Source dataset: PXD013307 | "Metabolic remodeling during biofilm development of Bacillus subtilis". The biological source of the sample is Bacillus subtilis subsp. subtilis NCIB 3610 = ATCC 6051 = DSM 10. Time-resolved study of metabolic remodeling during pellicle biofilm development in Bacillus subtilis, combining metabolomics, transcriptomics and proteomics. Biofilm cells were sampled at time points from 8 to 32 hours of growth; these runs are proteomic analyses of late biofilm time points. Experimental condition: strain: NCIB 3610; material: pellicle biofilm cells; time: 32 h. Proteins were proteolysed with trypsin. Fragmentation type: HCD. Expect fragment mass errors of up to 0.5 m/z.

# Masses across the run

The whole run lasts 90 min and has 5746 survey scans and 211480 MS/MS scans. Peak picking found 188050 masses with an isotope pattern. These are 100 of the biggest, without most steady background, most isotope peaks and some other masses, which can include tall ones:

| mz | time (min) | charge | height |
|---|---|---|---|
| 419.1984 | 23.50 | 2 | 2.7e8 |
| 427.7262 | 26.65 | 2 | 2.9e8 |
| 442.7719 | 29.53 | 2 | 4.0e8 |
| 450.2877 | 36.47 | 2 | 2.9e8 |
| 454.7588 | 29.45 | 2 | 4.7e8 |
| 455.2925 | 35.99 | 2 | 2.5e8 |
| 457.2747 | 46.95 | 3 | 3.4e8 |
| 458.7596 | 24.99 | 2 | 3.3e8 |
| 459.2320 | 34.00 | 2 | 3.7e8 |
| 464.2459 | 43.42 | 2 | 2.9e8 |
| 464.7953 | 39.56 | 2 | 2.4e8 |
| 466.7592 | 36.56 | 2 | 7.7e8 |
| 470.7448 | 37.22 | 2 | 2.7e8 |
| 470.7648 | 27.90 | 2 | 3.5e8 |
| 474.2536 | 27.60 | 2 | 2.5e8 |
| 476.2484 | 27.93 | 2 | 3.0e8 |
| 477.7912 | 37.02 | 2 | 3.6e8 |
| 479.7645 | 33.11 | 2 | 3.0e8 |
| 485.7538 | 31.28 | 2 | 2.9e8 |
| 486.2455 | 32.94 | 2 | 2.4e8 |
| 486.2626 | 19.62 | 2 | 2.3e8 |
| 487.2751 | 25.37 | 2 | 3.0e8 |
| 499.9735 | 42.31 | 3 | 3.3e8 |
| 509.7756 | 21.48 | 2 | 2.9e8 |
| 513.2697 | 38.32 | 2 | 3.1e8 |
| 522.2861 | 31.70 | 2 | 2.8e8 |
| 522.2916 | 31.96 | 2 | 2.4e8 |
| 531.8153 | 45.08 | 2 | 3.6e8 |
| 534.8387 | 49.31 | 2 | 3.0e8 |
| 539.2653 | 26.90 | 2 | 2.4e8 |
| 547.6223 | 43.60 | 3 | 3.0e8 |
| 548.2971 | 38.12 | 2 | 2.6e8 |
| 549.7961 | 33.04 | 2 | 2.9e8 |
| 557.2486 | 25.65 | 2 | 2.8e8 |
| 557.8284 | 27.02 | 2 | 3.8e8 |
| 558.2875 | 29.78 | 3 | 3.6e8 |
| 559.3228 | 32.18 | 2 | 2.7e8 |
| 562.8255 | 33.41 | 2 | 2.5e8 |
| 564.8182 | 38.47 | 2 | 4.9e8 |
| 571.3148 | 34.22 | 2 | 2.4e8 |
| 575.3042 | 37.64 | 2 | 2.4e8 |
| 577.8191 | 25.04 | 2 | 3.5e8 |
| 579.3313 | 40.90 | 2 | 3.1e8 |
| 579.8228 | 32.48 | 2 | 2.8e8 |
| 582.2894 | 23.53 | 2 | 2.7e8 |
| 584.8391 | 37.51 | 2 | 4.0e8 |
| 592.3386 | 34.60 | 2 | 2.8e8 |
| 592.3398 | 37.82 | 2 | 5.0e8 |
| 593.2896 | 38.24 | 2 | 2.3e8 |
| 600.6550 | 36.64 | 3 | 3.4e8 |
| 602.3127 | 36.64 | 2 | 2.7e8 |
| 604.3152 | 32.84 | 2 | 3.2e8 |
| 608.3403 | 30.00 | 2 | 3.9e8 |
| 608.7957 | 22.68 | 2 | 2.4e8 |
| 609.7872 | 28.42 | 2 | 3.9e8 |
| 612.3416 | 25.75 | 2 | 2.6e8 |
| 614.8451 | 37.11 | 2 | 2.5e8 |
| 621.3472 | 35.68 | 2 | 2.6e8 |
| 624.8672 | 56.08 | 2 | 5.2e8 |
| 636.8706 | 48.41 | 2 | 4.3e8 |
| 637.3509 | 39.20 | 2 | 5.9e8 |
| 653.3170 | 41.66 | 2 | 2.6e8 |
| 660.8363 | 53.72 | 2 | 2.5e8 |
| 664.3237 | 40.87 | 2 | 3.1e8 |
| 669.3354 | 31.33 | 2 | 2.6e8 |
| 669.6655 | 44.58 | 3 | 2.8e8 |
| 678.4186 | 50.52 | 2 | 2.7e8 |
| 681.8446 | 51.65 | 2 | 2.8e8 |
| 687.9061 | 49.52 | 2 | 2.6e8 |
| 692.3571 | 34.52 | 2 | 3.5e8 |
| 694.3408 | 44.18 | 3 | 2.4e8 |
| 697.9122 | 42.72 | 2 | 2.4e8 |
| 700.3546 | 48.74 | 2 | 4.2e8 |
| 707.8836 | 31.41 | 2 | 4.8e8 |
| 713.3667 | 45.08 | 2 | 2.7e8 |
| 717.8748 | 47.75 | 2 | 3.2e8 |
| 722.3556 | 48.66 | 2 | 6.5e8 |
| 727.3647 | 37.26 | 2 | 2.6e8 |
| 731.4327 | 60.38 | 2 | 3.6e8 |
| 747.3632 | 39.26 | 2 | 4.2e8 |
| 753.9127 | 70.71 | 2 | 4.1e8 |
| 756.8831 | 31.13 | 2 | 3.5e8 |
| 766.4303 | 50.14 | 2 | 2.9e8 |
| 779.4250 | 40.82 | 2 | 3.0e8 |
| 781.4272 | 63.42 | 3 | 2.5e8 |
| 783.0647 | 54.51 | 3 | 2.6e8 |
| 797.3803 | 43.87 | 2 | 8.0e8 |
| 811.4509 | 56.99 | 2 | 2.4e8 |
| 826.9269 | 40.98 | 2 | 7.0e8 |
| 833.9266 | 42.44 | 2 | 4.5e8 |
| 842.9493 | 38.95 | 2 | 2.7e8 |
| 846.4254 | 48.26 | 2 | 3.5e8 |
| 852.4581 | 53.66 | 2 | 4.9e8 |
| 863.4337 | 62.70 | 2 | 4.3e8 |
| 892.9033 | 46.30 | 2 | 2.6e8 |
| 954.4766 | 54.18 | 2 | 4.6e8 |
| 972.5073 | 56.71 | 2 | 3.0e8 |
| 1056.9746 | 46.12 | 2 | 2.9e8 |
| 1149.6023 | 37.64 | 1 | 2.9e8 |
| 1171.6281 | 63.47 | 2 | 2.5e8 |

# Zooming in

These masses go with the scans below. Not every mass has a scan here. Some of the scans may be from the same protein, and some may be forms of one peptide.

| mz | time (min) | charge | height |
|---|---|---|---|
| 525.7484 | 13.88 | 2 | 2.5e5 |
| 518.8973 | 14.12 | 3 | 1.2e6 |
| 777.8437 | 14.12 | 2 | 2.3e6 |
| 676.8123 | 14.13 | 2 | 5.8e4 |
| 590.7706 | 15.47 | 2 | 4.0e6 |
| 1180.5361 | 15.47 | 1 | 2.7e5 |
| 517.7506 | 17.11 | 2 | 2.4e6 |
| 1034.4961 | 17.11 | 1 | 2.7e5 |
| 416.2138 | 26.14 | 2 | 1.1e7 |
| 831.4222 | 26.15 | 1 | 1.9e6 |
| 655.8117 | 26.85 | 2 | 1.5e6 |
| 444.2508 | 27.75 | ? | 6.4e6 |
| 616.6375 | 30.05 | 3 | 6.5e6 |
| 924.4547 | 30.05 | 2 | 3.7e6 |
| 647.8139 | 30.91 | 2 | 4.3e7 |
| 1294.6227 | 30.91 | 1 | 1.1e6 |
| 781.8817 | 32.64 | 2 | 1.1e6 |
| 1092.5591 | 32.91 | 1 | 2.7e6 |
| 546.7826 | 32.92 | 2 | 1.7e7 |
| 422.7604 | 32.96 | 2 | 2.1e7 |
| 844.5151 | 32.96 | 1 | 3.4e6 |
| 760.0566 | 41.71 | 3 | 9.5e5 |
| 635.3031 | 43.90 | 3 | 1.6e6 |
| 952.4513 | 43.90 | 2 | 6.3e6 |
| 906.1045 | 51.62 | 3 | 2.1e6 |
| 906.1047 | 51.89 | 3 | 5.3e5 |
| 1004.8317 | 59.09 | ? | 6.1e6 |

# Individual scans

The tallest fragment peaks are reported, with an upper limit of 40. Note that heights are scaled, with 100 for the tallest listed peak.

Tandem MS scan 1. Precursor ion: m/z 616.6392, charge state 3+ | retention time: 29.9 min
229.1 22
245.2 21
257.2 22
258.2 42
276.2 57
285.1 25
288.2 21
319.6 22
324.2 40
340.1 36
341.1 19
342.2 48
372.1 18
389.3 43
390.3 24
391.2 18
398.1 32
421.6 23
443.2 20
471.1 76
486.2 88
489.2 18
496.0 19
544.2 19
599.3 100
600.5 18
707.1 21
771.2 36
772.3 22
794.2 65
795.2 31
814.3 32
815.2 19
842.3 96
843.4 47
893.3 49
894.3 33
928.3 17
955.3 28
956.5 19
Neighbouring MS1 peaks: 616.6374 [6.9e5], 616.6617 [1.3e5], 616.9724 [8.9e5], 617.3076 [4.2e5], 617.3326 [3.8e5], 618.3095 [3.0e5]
Annotated peaks:
- y7, 707.1
- y8, 794.2
- y9, 893.3
- b4, 544.2
- b6, 771.2
- b7, 842.3
- b7^2, 421.6
- b8, 955.3
- y4-H2O, 372.1
- a2, 258.2
- y8^2 or b3-NH3, 398.1
- b6 iso1, 772.3
- y8 iso1, 795.2
- b7 iso1, 843.4
- y9 iso1, 894.3
- b8 iso1, 956.5
Likeliest peptide: EREELNAIVSSDDATAK, confident, 99%
Protein: Stage III sporulation protein AH (spoIIIAH, P49785)

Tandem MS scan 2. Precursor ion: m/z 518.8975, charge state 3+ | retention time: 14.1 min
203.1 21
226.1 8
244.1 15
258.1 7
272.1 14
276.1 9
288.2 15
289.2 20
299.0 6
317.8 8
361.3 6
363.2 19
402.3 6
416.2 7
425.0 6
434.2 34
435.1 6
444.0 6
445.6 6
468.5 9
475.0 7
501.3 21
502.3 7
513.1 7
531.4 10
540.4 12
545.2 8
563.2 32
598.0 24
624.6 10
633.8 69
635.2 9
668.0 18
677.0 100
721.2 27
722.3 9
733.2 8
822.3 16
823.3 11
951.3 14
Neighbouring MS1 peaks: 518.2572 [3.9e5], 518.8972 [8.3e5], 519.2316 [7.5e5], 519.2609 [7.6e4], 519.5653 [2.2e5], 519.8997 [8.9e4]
Annotated peaks:
- y2, 276.1
- y3, 363.2
- y4, 434.2
- y5, 563.2
- y6^2, 317.8
- y7, 721.2
- y7^2, 361.3
- y8, 822.3
- y9, 951.3
- y10^2, 540.4
- y11^2, 598.0
- y13^2, 677.0
- b2, 203.1
- b7, 733.2
- y2-H2O, 258.1
- y4-H2O, 416.2
- y5-H2O, 545.2
- y10-H2O^2, 531.4
- y13-H2O^2, 668.0
- b3-H2O, 272.1
- p-H2O^3, 513.1
- y4 iso1, 435.1
- y7 iso1, 722.3
- y8 iso1, 823.3
Likeliest peptide: DSSADKETSAEASEK, confident, 99%
Protein: Stage III sporulation protein AH (spoIIIAH, P49785)

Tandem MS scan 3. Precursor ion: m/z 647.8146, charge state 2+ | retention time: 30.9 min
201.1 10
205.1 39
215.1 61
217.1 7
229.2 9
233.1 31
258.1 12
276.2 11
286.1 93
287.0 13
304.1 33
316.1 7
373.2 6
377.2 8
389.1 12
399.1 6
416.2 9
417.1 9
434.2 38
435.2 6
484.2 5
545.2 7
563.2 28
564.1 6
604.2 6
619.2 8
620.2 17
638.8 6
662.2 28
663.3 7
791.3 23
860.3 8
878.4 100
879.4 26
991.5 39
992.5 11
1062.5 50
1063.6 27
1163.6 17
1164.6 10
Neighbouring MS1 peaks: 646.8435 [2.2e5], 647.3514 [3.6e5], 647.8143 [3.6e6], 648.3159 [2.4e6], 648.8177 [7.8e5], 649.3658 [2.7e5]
Annotated peaks:
- y3, 377.2
- y4, 434.2
- y5, 563.2
- y6, 662.2
- y7, 791.3
- y8, 878.4
- y9, 991.5
- y10, 1062.5
- y11, 1163.6
- b2, 233.1
- b3, 304.1
- b4, 417.1
- y2-H2O, 258.1
- y4-H2O, 416.2
- y5-H2O, 545.2
- y8-H2O, 860.3
- b2-H2O, 215.1
- b3-H2O, 286.1
- b4-H2O, 399.1
- a2, 205.1
- a4, 389.1
- y2 or a3, 276.2
- p-H2O^2, 638.8
- y4 iso1, 435.2
- y5 iso1, 564.1
- y6 iso1, 663.3
- y8 iso1, 879.4
- y9 iso1, 992.5
- y10 iso1, 1063.6
- y11 iso1, 1164.6
Likeliest peptide: MTALSEVEGTEK, confident, 99%
Protein: Stage III sporulation protein AH (spoIIIAH, P49785)

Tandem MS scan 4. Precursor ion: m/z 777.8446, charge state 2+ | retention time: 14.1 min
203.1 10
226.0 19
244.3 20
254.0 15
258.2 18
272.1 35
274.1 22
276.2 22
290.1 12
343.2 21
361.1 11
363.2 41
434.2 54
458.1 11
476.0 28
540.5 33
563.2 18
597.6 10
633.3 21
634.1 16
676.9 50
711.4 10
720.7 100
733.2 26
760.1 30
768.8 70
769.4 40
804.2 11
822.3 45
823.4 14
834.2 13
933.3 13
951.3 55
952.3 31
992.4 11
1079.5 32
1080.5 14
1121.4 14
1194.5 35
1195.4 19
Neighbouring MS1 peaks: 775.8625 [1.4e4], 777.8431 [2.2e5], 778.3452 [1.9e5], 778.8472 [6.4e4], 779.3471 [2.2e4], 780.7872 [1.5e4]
Same neutral mass as scan 2, in a different charge state and at about the same time. The peaks in common include that scan's y2, y3, y4, y5, y8, y9, y10^2 and y13^2.
Annotated peaks:
- y2, 276.2
- y3, 363.2
- y4, 434.2
- y5, 563.2
- y8, 822.3
- y9, 951.3
- y10, 1079.5
- y10^2, 540.5
- y11, 1194.5
- y12^2, 633.3
- y13^2, 676.9
- y14^2, 720.7
- b2, 203.1
- b3, 290.1
- b5, 476.0
- b7, 733.2
- b8, 834.2
- b10, 992.4
- b11, 1121.4
- y2-H2O, 258.2
- y9-H2O, 933.3
- y14-H2O^2, 711.4
- b3-H2O, 272.1
- b4-H2O, 343.2
- b5-H2O, 458.1
- b4 or y7^2, 361.1
- p-H2O^2, 768.8
- y8 iso1, 823.4
- y9 iso1, 952.3
- y10 iso1, 1080.5
- y11 iso1, 1195.4
Likeliest peptide: DSSADKETSAEASEK, confident, 99%
Protein: Stage III sporulation protein AH (spoIIIAH, P49785)

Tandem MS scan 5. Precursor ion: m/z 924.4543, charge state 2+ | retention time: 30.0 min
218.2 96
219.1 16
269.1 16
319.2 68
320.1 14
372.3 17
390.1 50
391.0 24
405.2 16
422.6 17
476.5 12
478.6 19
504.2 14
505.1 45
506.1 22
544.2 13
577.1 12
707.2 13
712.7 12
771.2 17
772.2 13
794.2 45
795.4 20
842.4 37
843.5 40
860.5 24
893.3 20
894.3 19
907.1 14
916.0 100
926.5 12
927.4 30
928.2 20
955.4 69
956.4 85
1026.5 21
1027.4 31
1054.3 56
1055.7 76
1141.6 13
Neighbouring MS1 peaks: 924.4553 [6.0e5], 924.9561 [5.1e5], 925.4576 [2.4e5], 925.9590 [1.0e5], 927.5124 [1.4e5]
Same neutral mass as scan 1, at another charge and at about the same time. Shared peaks include scan 1's b4, b6, b7, b8, y7, y8 and y9.
Annotated peaks:
- y2, 218.2
- y3, 319.2
- y4, 390.1
- y5, 505.1
- y7, 707.2
- y8, 794.2
- y9, 893.3
- y10^2, 504.2
- b4, 544.2
- b6, 771.2
- b7, 842.4
- b8, 955.4
- b9, 1054.3
- b10, 1141.6
- y4-H2O, 372.3
- b2-NH3, 269.1
- a9, 1026.5
Likeliest peptide: EREELNAIVSSDDATAK, confident, 99%
Protein: Stage III sporulation protein AH (spoIIIAH, P49785)

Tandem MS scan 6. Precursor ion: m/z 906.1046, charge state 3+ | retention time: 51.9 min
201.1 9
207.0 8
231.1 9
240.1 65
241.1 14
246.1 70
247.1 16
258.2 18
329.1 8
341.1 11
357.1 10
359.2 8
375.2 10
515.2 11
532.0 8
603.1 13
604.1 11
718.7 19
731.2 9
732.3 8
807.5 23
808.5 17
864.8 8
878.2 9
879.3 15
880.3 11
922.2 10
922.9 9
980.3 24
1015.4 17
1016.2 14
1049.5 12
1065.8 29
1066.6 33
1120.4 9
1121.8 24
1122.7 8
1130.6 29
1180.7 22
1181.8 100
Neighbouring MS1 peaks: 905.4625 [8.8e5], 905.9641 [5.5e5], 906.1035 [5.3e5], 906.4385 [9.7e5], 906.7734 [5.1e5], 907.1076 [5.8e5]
Annotated peaks:
- y2, 246.1
- y5, 603.1
- y14^2, 864.8
- y15^2, 922.2
- y17^2, 1015.4
- y18^2, 1065.8
- y20^2, 1180.7
- b3, 258.2
- b4, 357.1
- b3-H2O, 240.1
Likeliest peptide: GTVVTETADDDLFTTYRLDLEDAR, fairly confident, 90%
Protein: Stage III sporulation protein AH (spoIIIAH, P49785)

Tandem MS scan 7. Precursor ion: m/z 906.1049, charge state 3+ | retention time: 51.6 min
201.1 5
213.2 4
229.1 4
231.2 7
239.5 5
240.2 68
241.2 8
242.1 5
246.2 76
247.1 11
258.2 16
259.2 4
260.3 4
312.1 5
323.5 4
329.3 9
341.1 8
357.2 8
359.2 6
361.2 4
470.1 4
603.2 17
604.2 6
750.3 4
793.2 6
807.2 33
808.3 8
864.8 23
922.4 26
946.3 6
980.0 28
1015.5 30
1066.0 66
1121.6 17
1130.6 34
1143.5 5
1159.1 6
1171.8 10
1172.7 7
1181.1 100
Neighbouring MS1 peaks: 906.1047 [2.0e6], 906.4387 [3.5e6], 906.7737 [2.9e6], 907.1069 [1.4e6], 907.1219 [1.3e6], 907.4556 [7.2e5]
The same precursor as scan 6 and at about the same time. Recurring here: scan 6's b3, b4, y2, y5, y14^2 and y15^2.
Annotated peaks:
- y2, 246.2
- y3, 361.2
- y5, 603.2
- y12^2, 750.3
- y13^2, 807.2
- y14^2, 864.8
- y15^2, 922.4
- b3, 258.2
- b4, 357.2
- y2-NH3, 229.1
- y20-H2O^2, 1171.8
- b3-H2O, 240.2
- a4, 329.3
- y5 iso1, 604.2
Likeliest peptide: GTVVTETADDDLFTTYRLDLEDAR, fairly confident, 90%
Protein: Stage III sporulation protein AH (spoIIIAH, P49785)

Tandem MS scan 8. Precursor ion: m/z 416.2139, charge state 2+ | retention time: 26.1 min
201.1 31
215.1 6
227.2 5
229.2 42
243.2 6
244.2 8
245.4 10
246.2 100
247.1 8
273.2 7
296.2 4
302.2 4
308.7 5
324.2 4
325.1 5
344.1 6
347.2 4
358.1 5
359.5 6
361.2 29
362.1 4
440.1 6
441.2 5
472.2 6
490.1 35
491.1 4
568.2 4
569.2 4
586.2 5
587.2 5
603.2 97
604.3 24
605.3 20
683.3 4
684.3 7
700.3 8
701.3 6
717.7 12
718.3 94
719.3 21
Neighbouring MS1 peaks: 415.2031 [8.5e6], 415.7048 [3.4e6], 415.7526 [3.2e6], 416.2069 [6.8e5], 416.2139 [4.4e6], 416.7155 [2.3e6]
Relative to scan 7, this peptide measures about 1884.88 Da lighter. The peaks in common include scan 7's y2, y3 and y5.
Annotated peaks:
- y2, 246.2
- y3, 361.2
- y4, 490.1
- y5, 603.2
- y5^2, 302.2
- y6, 718.3
- b2, 229.2
- y3-NH3, 344.1
- y4-H2O, 472.2
- y6-H2O, 700.3
- b3-H2O, 324.2
- b5-H2O, 568.2
- a2, 201.1
- y3 iso1, 362.1
- y4 iso1, 491.1
- y5 iso1, 604.3
- y6 iso1, 719.3
Likeliest peptide: LDLEDAR, confident, 99%
Protein: Stage III sporulation protein AH (spoIIIAH, P49785)

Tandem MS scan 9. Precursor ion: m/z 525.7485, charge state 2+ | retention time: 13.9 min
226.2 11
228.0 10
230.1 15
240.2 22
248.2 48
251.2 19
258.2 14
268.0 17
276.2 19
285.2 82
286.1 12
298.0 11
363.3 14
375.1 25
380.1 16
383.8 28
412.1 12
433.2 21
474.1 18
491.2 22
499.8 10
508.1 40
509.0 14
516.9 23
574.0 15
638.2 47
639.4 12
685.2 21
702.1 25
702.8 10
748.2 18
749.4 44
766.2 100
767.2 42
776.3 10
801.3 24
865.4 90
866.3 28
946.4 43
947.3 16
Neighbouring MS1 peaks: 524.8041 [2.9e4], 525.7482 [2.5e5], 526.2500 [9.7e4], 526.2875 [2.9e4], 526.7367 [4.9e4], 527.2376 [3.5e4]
Annotated peaks:
- y2, 276.2
- y3, 363.3
- y4, 491.2
- y5, 638.2
- y6, 766.2
- y6^2, 383.8
- y7, 865.4
- y7^2, 433.2
- b3, 285.2
- y6-H2O, 748.2
- b3-NH3, 268.0
- p-H2O^2, 516.9
- y6 iso1, 767.2
- y7 iso1, 866.3
Likeliest peptide: NAVQM[Oxidation]QSEK, confident, 99%
Protein: Stage III sporulation protein AH (spoIIIAH, P49785)

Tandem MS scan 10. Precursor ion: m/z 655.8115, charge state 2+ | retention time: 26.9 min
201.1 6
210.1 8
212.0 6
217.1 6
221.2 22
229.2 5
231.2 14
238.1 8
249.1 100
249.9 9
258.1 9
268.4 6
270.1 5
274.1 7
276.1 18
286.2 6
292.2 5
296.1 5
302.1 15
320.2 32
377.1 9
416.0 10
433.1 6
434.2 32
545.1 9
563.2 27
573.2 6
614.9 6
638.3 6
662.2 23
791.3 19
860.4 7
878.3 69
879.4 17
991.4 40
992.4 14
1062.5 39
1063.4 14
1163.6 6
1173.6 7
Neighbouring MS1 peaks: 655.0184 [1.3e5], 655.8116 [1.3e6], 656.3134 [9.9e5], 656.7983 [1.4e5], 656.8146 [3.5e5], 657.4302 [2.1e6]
Compared with scan 3, this peptide measures about 15.99 Da heavier. The peaks in common include that scan's y4, y5, y6, y7, y8, y9, y10 and y11. Moved by the same mass: that scan's b2 to 249.1, b3 to 320.2, b4 to 433.1.
Annotated peaks:
- y2, 276.1
- y3, 377.1
- y4, 434.2
- y5, 563.2
- y6, 662.2
- y7, 791.3
- y8, 878.3
- y9, 991.4
- y10, 1062.5
- y11, 1163.6
- b2, 249.1
- b3, 320.2
- b4, 433.1
- y2-H2O, 258.1
- y8-H2O, 860.4
- y11-H2O^2, 573.2
- b2-H2O, 231.2
- b3-H2O, 302.1
- a2, 221.2
- a3, 292.2
- y8 iso1, 879.4
- y9 iso1, 992.4
- y10 iso1, 1063.4
Likeliest peptide: M[Oxidation]TALSEVEGTEK, confident, 99%
Protein: Stage III sporulation protein AH (spoIIIAH, P49785)

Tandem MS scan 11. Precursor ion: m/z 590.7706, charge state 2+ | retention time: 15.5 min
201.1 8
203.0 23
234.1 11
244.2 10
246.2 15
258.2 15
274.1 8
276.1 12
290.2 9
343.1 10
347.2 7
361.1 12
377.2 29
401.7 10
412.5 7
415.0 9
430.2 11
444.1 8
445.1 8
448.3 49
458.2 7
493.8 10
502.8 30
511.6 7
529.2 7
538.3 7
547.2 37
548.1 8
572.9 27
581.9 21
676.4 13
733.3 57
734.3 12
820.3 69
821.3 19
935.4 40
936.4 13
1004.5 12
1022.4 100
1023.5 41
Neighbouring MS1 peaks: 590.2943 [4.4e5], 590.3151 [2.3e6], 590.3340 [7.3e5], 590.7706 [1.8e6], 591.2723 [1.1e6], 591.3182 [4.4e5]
Annotated peaks:
- y2, 276.1
- y3, 377.2
- y4, 448.3
- y5, 547.2
- y6, 676.4
- y8, 820.3
- y9, 935.4
- y10, 1022.4
- y10^2, 511.6
- b3, 246.2
- b4, 361.1
- y2-H2O, 258.2
- y5-H2O, 529.2
- y8-H2O^2, 401.7
- y10-H2O, 1004.5
- y10-H2O^2, 502.8
- y11-H2O^2, 538.3
- b4-H2O, 343.1
- y4-H2O or b5-H2O, 430.2
- y7 or b8, 733.3
- p-H2O^2, 581.9
- y5 iso1, 548.1
- y8 iso1, 821.3
- y9 iso1, 936.4
- y10 iso1, 1023.5
Likeliest peptide: SASDSGEVATEK, confident, 99%
Protein: Stage III sporulation protein AH (spoIIIAH, P49785)

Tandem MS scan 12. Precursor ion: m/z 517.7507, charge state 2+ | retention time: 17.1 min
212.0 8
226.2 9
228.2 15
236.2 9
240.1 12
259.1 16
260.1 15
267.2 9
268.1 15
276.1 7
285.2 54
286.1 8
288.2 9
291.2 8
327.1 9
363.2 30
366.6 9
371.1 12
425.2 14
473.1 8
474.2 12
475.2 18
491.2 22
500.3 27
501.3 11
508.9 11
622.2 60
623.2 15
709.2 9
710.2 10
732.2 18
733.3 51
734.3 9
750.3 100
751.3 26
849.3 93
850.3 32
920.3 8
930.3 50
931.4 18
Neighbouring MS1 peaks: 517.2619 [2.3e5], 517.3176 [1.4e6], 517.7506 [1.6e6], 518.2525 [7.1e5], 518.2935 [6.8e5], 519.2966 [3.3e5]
Compared with scan 9, the neutral mass is about 16.00 Da lighter. The peaks in common include that scan's b3, y2, y3 and y4. Moved by the same mass, divided by the ion's charge: that scan's y5 to 622.2, y6 to 750.3, y7 to 849.3, y7^2 to 425.2.
Annotated peaks:
- y2, 276.1
- y3, 363.2
- y4, 491.2
- y5, 622.2
- y6, 750.3
- y7, 849.3
- y7^2, 425.2
- y8, 920.3
- b3, 285.2
- y2-NH3, 259.1
- y4-NH3, 474.2
- y6-NH3, 733.3
- b3-H2O, 267.2
- b3-NH3, 268.1
- p-H2O^2, 508.9
- y5 iso1, 623.2
- y6-NH3 iso1, 734.3
- y6 iso1, 751.3
- y7 iso1, 850.3
Likeliest peptide: NAVQMQSEK, confident, 99%
Protein: Stage III sporulation protein AH (spoIIIAH, P49785)

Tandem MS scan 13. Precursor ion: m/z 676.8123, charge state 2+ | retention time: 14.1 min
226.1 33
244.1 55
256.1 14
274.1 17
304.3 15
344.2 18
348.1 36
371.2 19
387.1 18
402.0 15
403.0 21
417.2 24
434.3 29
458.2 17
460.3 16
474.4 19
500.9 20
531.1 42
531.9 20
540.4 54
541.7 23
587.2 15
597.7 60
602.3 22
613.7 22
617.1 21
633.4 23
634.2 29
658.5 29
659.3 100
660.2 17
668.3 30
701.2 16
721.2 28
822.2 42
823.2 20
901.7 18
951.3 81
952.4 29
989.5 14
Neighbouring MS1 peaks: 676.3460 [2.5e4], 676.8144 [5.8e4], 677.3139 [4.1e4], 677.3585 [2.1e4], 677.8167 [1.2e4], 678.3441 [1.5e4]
Relative to scan 2, this peptide measures about 202.06 Da lighter. Shared peaks include scan 2's y7, y8, y9, y10^2 and y11^2. Shifted by that mass: that scan's b7 to 531.1 (b5 here).
Annotated peaks:
- y6, 634.2
- y7, 721.2
- y8, 822.2
- y9, 951.3
- y10^2, 540.4
- y11^2, 597.7
- y12^2, 633.4
- b3, 274.1
- b4, 402.0
- b5, 531.1
- b9^2, 460.3
- b3-H2O, 256.1
- b7-H2O, 701.2
- b5 iso1, 531.9
- y8 iso1, 823.2
- y9 iso1, 952.4
Likeliest peptide: SADKETSAEASEK, confident, 99%
Protein: Stage III sporulation protein AH (spoIIIAH, P49785)

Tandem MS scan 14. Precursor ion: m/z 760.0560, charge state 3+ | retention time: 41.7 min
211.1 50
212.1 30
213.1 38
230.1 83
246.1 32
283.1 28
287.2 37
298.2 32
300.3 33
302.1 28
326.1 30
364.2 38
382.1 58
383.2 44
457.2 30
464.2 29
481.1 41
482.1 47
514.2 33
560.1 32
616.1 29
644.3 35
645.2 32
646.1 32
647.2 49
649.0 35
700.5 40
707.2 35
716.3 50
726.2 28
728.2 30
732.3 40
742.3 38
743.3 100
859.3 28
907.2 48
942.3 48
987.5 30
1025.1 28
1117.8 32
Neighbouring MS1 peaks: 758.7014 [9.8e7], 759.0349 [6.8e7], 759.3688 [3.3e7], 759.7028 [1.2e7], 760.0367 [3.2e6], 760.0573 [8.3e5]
Annotated peaks:
- y2, 246.1
- y9, 987.5
- y19^2, 1025.1
- b2, 230.1
- b3, 287.2
- b14^2, 732.3
Likeliest peptide: TQGYEDALVNAEGDKINITVK, fairly confident, 90%
Protein: Stage III sporulation protein AH (spoIIIAH, P49785)

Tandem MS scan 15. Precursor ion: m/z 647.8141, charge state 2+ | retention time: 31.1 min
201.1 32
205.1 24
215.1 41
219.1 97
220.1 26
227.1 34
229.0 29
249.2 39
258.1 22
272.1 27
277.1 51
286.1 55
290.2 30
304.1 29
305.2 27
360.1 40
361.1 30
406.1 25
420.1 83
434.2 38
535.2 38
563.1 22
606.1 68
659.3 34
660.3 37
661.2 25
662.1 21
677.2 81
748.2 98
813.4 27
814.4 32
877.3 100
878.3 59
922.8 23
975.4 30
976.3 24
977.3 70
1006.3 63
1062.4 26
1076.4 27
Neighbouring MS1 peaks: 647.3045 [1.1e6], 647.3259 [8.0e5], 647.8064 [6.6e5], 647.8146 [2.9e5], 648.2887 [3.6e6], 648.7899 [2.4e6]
Same precursor as scan 3 and at about the same time. Shared peaks include that scan's b3, y4, y5 and y10.
Annotated peaks:
- y4, 434.2
- y5, 563.1
- y10, 1062.4
- b3, 304.1
- y2-H2O, 258.1
- b2-H2O, 215.1
- b3-H2O, 286.1
- a2, 205.1
Likeliest peptide: MTALSEVEGTEK, confident, 99%
Protein: Stage III sporulation protein AH (spoIIIAH, P49785)

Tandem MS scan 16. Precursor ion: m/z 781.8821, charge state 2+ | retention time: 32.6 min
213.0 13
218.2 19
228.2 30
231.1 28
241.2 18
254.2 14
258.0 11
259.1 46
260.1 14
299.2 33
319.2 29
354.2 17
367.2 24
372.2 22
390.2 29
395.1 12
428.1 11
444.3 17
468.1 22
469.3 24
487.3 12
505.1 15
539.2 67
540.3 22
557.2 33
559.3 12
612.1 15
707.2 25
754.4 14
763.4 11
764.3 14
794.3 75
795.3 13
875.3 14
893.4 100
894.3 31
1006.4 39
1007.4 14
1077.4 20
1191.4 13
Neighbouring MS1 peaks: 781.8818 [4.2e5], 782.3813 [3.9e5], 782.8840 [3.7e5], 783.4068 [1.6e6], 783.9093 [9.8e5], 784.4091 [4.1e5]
Compared with scan 5, this peptide measures about 285.14 Da lighter. Recurring here: scan 5's y2, y3, y4, y5, y7, y8 and y9. Shifted by that mass: scan 5's b4 to 259.1 (b2 here), b7 to 557.2 (b5 here).
Annotated peaks:
- y2, 218.2
- y3, 319.2
- y4, 390.2
- y5, 505.1
- y7, 707.2
- y8, 794.3
- y9, 893.4
- y10, 1006.4
- y11, 1077.4
- y12, 1191.4
- b2, 259.1
- b3, 372.2
- b5, 557.2
- y5-H2O, 487.3
- y9-H2O, 875.3
- b2-H2O, 241.2
- b3-H2O, 354.2
- a2, 231.1
- b5-H2O or y11^2, 539.2
- y8 iso1, 795.3
- y9 iso1, 894.3
- y10 iso1, 1007.4
Likeliest peptide: EELNAIVSSDDATAK, confident, 99%
Protein: Stage III sporulation protein AH (spoIIIAH, P49785)

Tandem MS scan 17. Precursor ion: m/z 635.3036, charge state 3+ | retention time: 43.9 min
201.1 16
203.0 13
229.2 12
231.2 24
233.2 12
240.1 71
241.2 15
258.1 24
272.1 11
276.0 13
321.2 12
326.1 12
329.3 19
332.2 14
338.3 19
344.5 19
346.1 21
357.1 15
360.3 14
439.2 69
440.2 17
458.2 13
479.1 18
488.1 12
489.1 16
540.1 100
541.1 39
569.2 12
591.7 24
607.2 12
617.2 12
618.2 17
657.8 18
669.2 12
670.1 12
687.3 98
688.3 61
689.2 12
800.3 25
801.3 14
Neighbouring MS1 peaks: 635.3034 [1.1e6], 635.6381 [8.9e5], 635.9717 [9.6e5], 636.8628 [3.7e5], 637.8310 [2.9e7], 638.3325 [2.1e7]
Annotated peaks:
- y2, 338.3
- y3, 439.2
- y4, 540.1
- y5, 687.3
- y6, 800.3
- b3, 258.1
- b4, 357.1
- b5, 458.2
- y5-H2O, 669.2
- b3-H2O, 240.1
- b6-H2O, 569.2
- y4 iso1, 541.1
- y6 iso1, 801.3
Likeliest peptide: GTVVTETADDDLFTTYR, confident, 99%
Protein: Stage III sporulation protein AH (spoIIIAH, P49785)

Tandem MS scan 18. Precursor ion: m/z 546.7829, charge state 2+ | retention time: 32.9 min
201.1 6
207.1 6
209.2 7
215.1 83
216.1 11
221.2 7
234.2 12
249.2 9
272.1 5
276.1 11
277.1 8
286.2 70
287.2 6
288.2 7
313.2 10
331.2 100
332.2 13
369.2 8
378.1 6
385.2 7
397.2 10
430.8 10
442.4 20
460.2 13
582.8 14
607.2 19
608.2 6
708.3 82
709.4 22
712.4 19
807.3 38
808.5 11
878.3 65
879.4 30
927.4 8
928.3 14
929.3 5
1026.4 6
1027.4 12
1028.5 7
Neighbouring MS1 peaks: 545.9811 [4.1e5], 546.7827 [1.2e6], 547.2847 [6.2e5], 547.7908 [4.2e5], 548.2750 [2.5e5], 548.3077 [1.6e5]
Annotated peaks:
- y2, 234.2
- y3, 331.2
- y4, 460.2
- y5, 607.2
- y6, 708.3
- y7, 807.3
- y8, 878.3
- b2, 215.1
- b3, 286.2
- b4, 385.2
- y3-H2O, 313.2
- y8-H2O^2, 430.8
- b9-H2O, 928.3
- y5 iso1, 608.2
- y6 iso1, 709.4
- y7 iso1, 808.5
- y8 iso1, 879.4
- b9-H2O iso1, 929.3
Likeliest peptide: DVAVTFEPSK, confident, 99%
Protein: Stage III sporulation protein AH (spoIIIAH, P49785)

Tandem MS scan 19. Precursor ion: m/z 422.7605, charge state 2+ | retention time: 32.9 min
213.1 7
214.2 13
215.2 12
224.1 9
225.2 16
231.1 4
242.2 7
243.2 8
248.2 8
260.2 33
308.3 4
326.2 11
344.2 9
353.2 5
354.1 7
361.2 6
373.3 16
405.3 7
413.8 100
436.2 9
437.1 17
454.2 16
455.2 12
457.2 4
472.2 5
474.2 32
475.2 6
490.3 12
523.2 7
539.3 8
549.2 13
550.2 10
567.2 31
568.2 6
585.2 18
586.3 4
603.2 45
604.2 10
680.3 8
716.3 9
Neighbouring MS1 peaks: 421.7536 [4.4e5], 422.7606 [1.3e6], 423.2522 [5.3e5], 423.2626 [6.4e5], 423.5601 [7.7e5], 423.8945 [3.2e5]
Annotated peaks:
- y2, 260.2
- y3, 373.3
- y4, 474.2
- y5, 603.2
- y6, 716.3
- b4, 472.2
- b5, 585.2
- y2-NH3, 243.2
- y4-NH3, 457.2
- b2-H2O, 224.1
- b2-NH3, 225.2
- b3-H2O, 353.2
- b3-NH3, 354.1
- b4-H2O, 454.2
- b5-H2O, 567.2
- b6-H2O, 680.3
- a2, 214.2
- p-H2O^2, 413.8
- y4 iso1, 475.2
- y5 iso1, 604.2
Likeliest peptide: QLETLIK, confident, 99%
Protein: Stage III sporulation protein AH (spoIIIAH, P49785)

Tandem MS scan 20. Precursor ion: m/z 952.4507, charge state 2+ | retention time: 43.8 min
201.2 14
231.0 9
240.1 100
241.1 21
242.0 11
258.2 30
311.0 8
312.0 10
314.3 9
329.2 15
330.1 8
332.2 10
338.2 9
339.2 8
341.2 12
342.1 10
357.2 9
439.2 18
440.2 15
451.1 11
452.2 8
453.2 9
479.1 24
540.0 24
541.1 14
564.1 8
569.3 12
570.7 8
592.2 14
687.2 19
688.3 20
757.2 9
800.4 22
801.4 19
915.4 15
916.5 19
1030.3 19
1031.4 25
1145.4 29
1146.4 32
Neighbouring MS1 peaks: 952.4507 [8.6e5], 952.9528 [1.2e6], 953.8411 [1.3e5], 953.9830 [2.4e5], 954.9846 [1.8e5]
Same neutral mass as scan 17, in a different charge state and at about the same time. Recurring here: that scan's b3, b4, y2, y3, y5 and y6.
Annotated peaks:
- y2, 338.2
- y3, 439.2
- y5, 687.2
- y6, 800.4
- y7, 915.4
- y8, 1030.3
- y9, 1145.4
- b3, 258.2
- b4, 357.2
- b7, 688.3
- b3-H2O, 240.1
- b6-H2O, 569.3
- a4, 329.2
Likeliest peptide: GTVVTETADDDLFTTYR, confident, 99%
Protein: Stage III sporulation protein AH (spoIIIAH, P49785)

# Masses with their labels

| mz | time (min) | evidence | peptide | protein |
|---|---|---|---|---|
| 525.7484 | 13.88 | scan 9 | NAVQM[Oxidation]QSEK | spoIIIAH |
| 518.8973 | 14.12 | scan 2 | DSSADKETSAEASEK | spoIIIAH |
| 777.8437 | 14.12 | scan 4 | DSSADKETSAEASEK | spoIIIAH |
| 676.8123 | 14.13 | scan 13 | SADKETSAEASEK | spoIIIAH |
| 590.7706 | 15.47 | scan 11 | SASDSGEVATEK | spoIIIAH |
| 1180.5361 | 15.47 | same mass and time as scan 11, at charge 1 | SASDSGEVATEK | spoIIIAH |
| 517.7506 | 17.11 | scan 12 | NAVQMQSEK | spoIIIAH |
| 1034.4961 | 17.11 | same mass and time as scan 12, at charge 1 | NAVQMQSEK | spoIIIAH |
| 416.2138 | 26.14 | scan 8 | LDLEDAR | spoIIIAH |
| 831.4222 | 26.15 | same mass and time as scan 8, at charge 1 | LDLEDAR | spoIIIAH |
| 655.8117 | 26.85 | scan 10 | M[Oxidation]TALSEVEGTEK | spoIIIAH |
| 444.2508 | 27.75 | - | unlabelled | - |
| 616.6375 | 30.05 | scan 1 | EREELNAIVSSDDATAK | spoIIIAH |
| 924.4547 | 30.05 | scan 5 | EREELNAIVSSDDATAK | spoIIIAH |
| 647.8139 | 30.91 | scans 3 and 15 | MTALSEVEGTEK | spoIIIAH |
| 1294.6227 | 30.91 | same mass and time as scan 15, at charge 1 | MTALSEVEGTEK | spoIIIAH |
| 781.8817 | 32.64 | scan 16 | EELNAIVSSDDATAK | spoIIIAH |
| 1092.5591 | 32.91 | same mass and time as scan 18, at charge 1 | DVAVTFEPSK | spoIIIAH |
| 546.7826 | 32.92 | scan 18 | DVAVTFEPSK | spoIIIAH |
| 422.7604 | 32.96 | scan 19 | QLETLIK | spoIIIAH |
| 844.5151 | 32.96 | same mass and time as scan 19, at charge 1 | QLETLIK | spoIIIAH |
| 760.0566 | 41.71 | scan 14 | TQGYEDALVNAEGDKINITVK | spoIIIAH |
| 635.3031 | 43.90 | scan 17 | GTVVTETADDDLFTTYR | spoIIIAH |
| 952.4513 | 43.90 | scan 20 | GTVVTETADDDLFTTYR | spoIIIAH |
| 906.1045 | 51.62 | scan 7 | GTVVTETADDDLFTTYRLDLEDAR | spoIIIAH |
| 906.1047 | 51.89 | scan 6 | GTVVTETADDDLFTTYRLDLEDAR | spoIIIAH |
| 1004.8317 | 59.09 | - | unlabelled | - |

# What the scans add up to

- Scans 1, 2, 3, 4, 5, 6, 7, 8, 9, 10, 11, 12, 13, 14, 15, 16, 17, 18, 19 and 20: 13 peptides of Stage III sporulation protein AH (spoIIIAH, P49785). These scans cover residues 31-51, 79-117, 120-136, 145-184 and 209-218 of its 218 residues.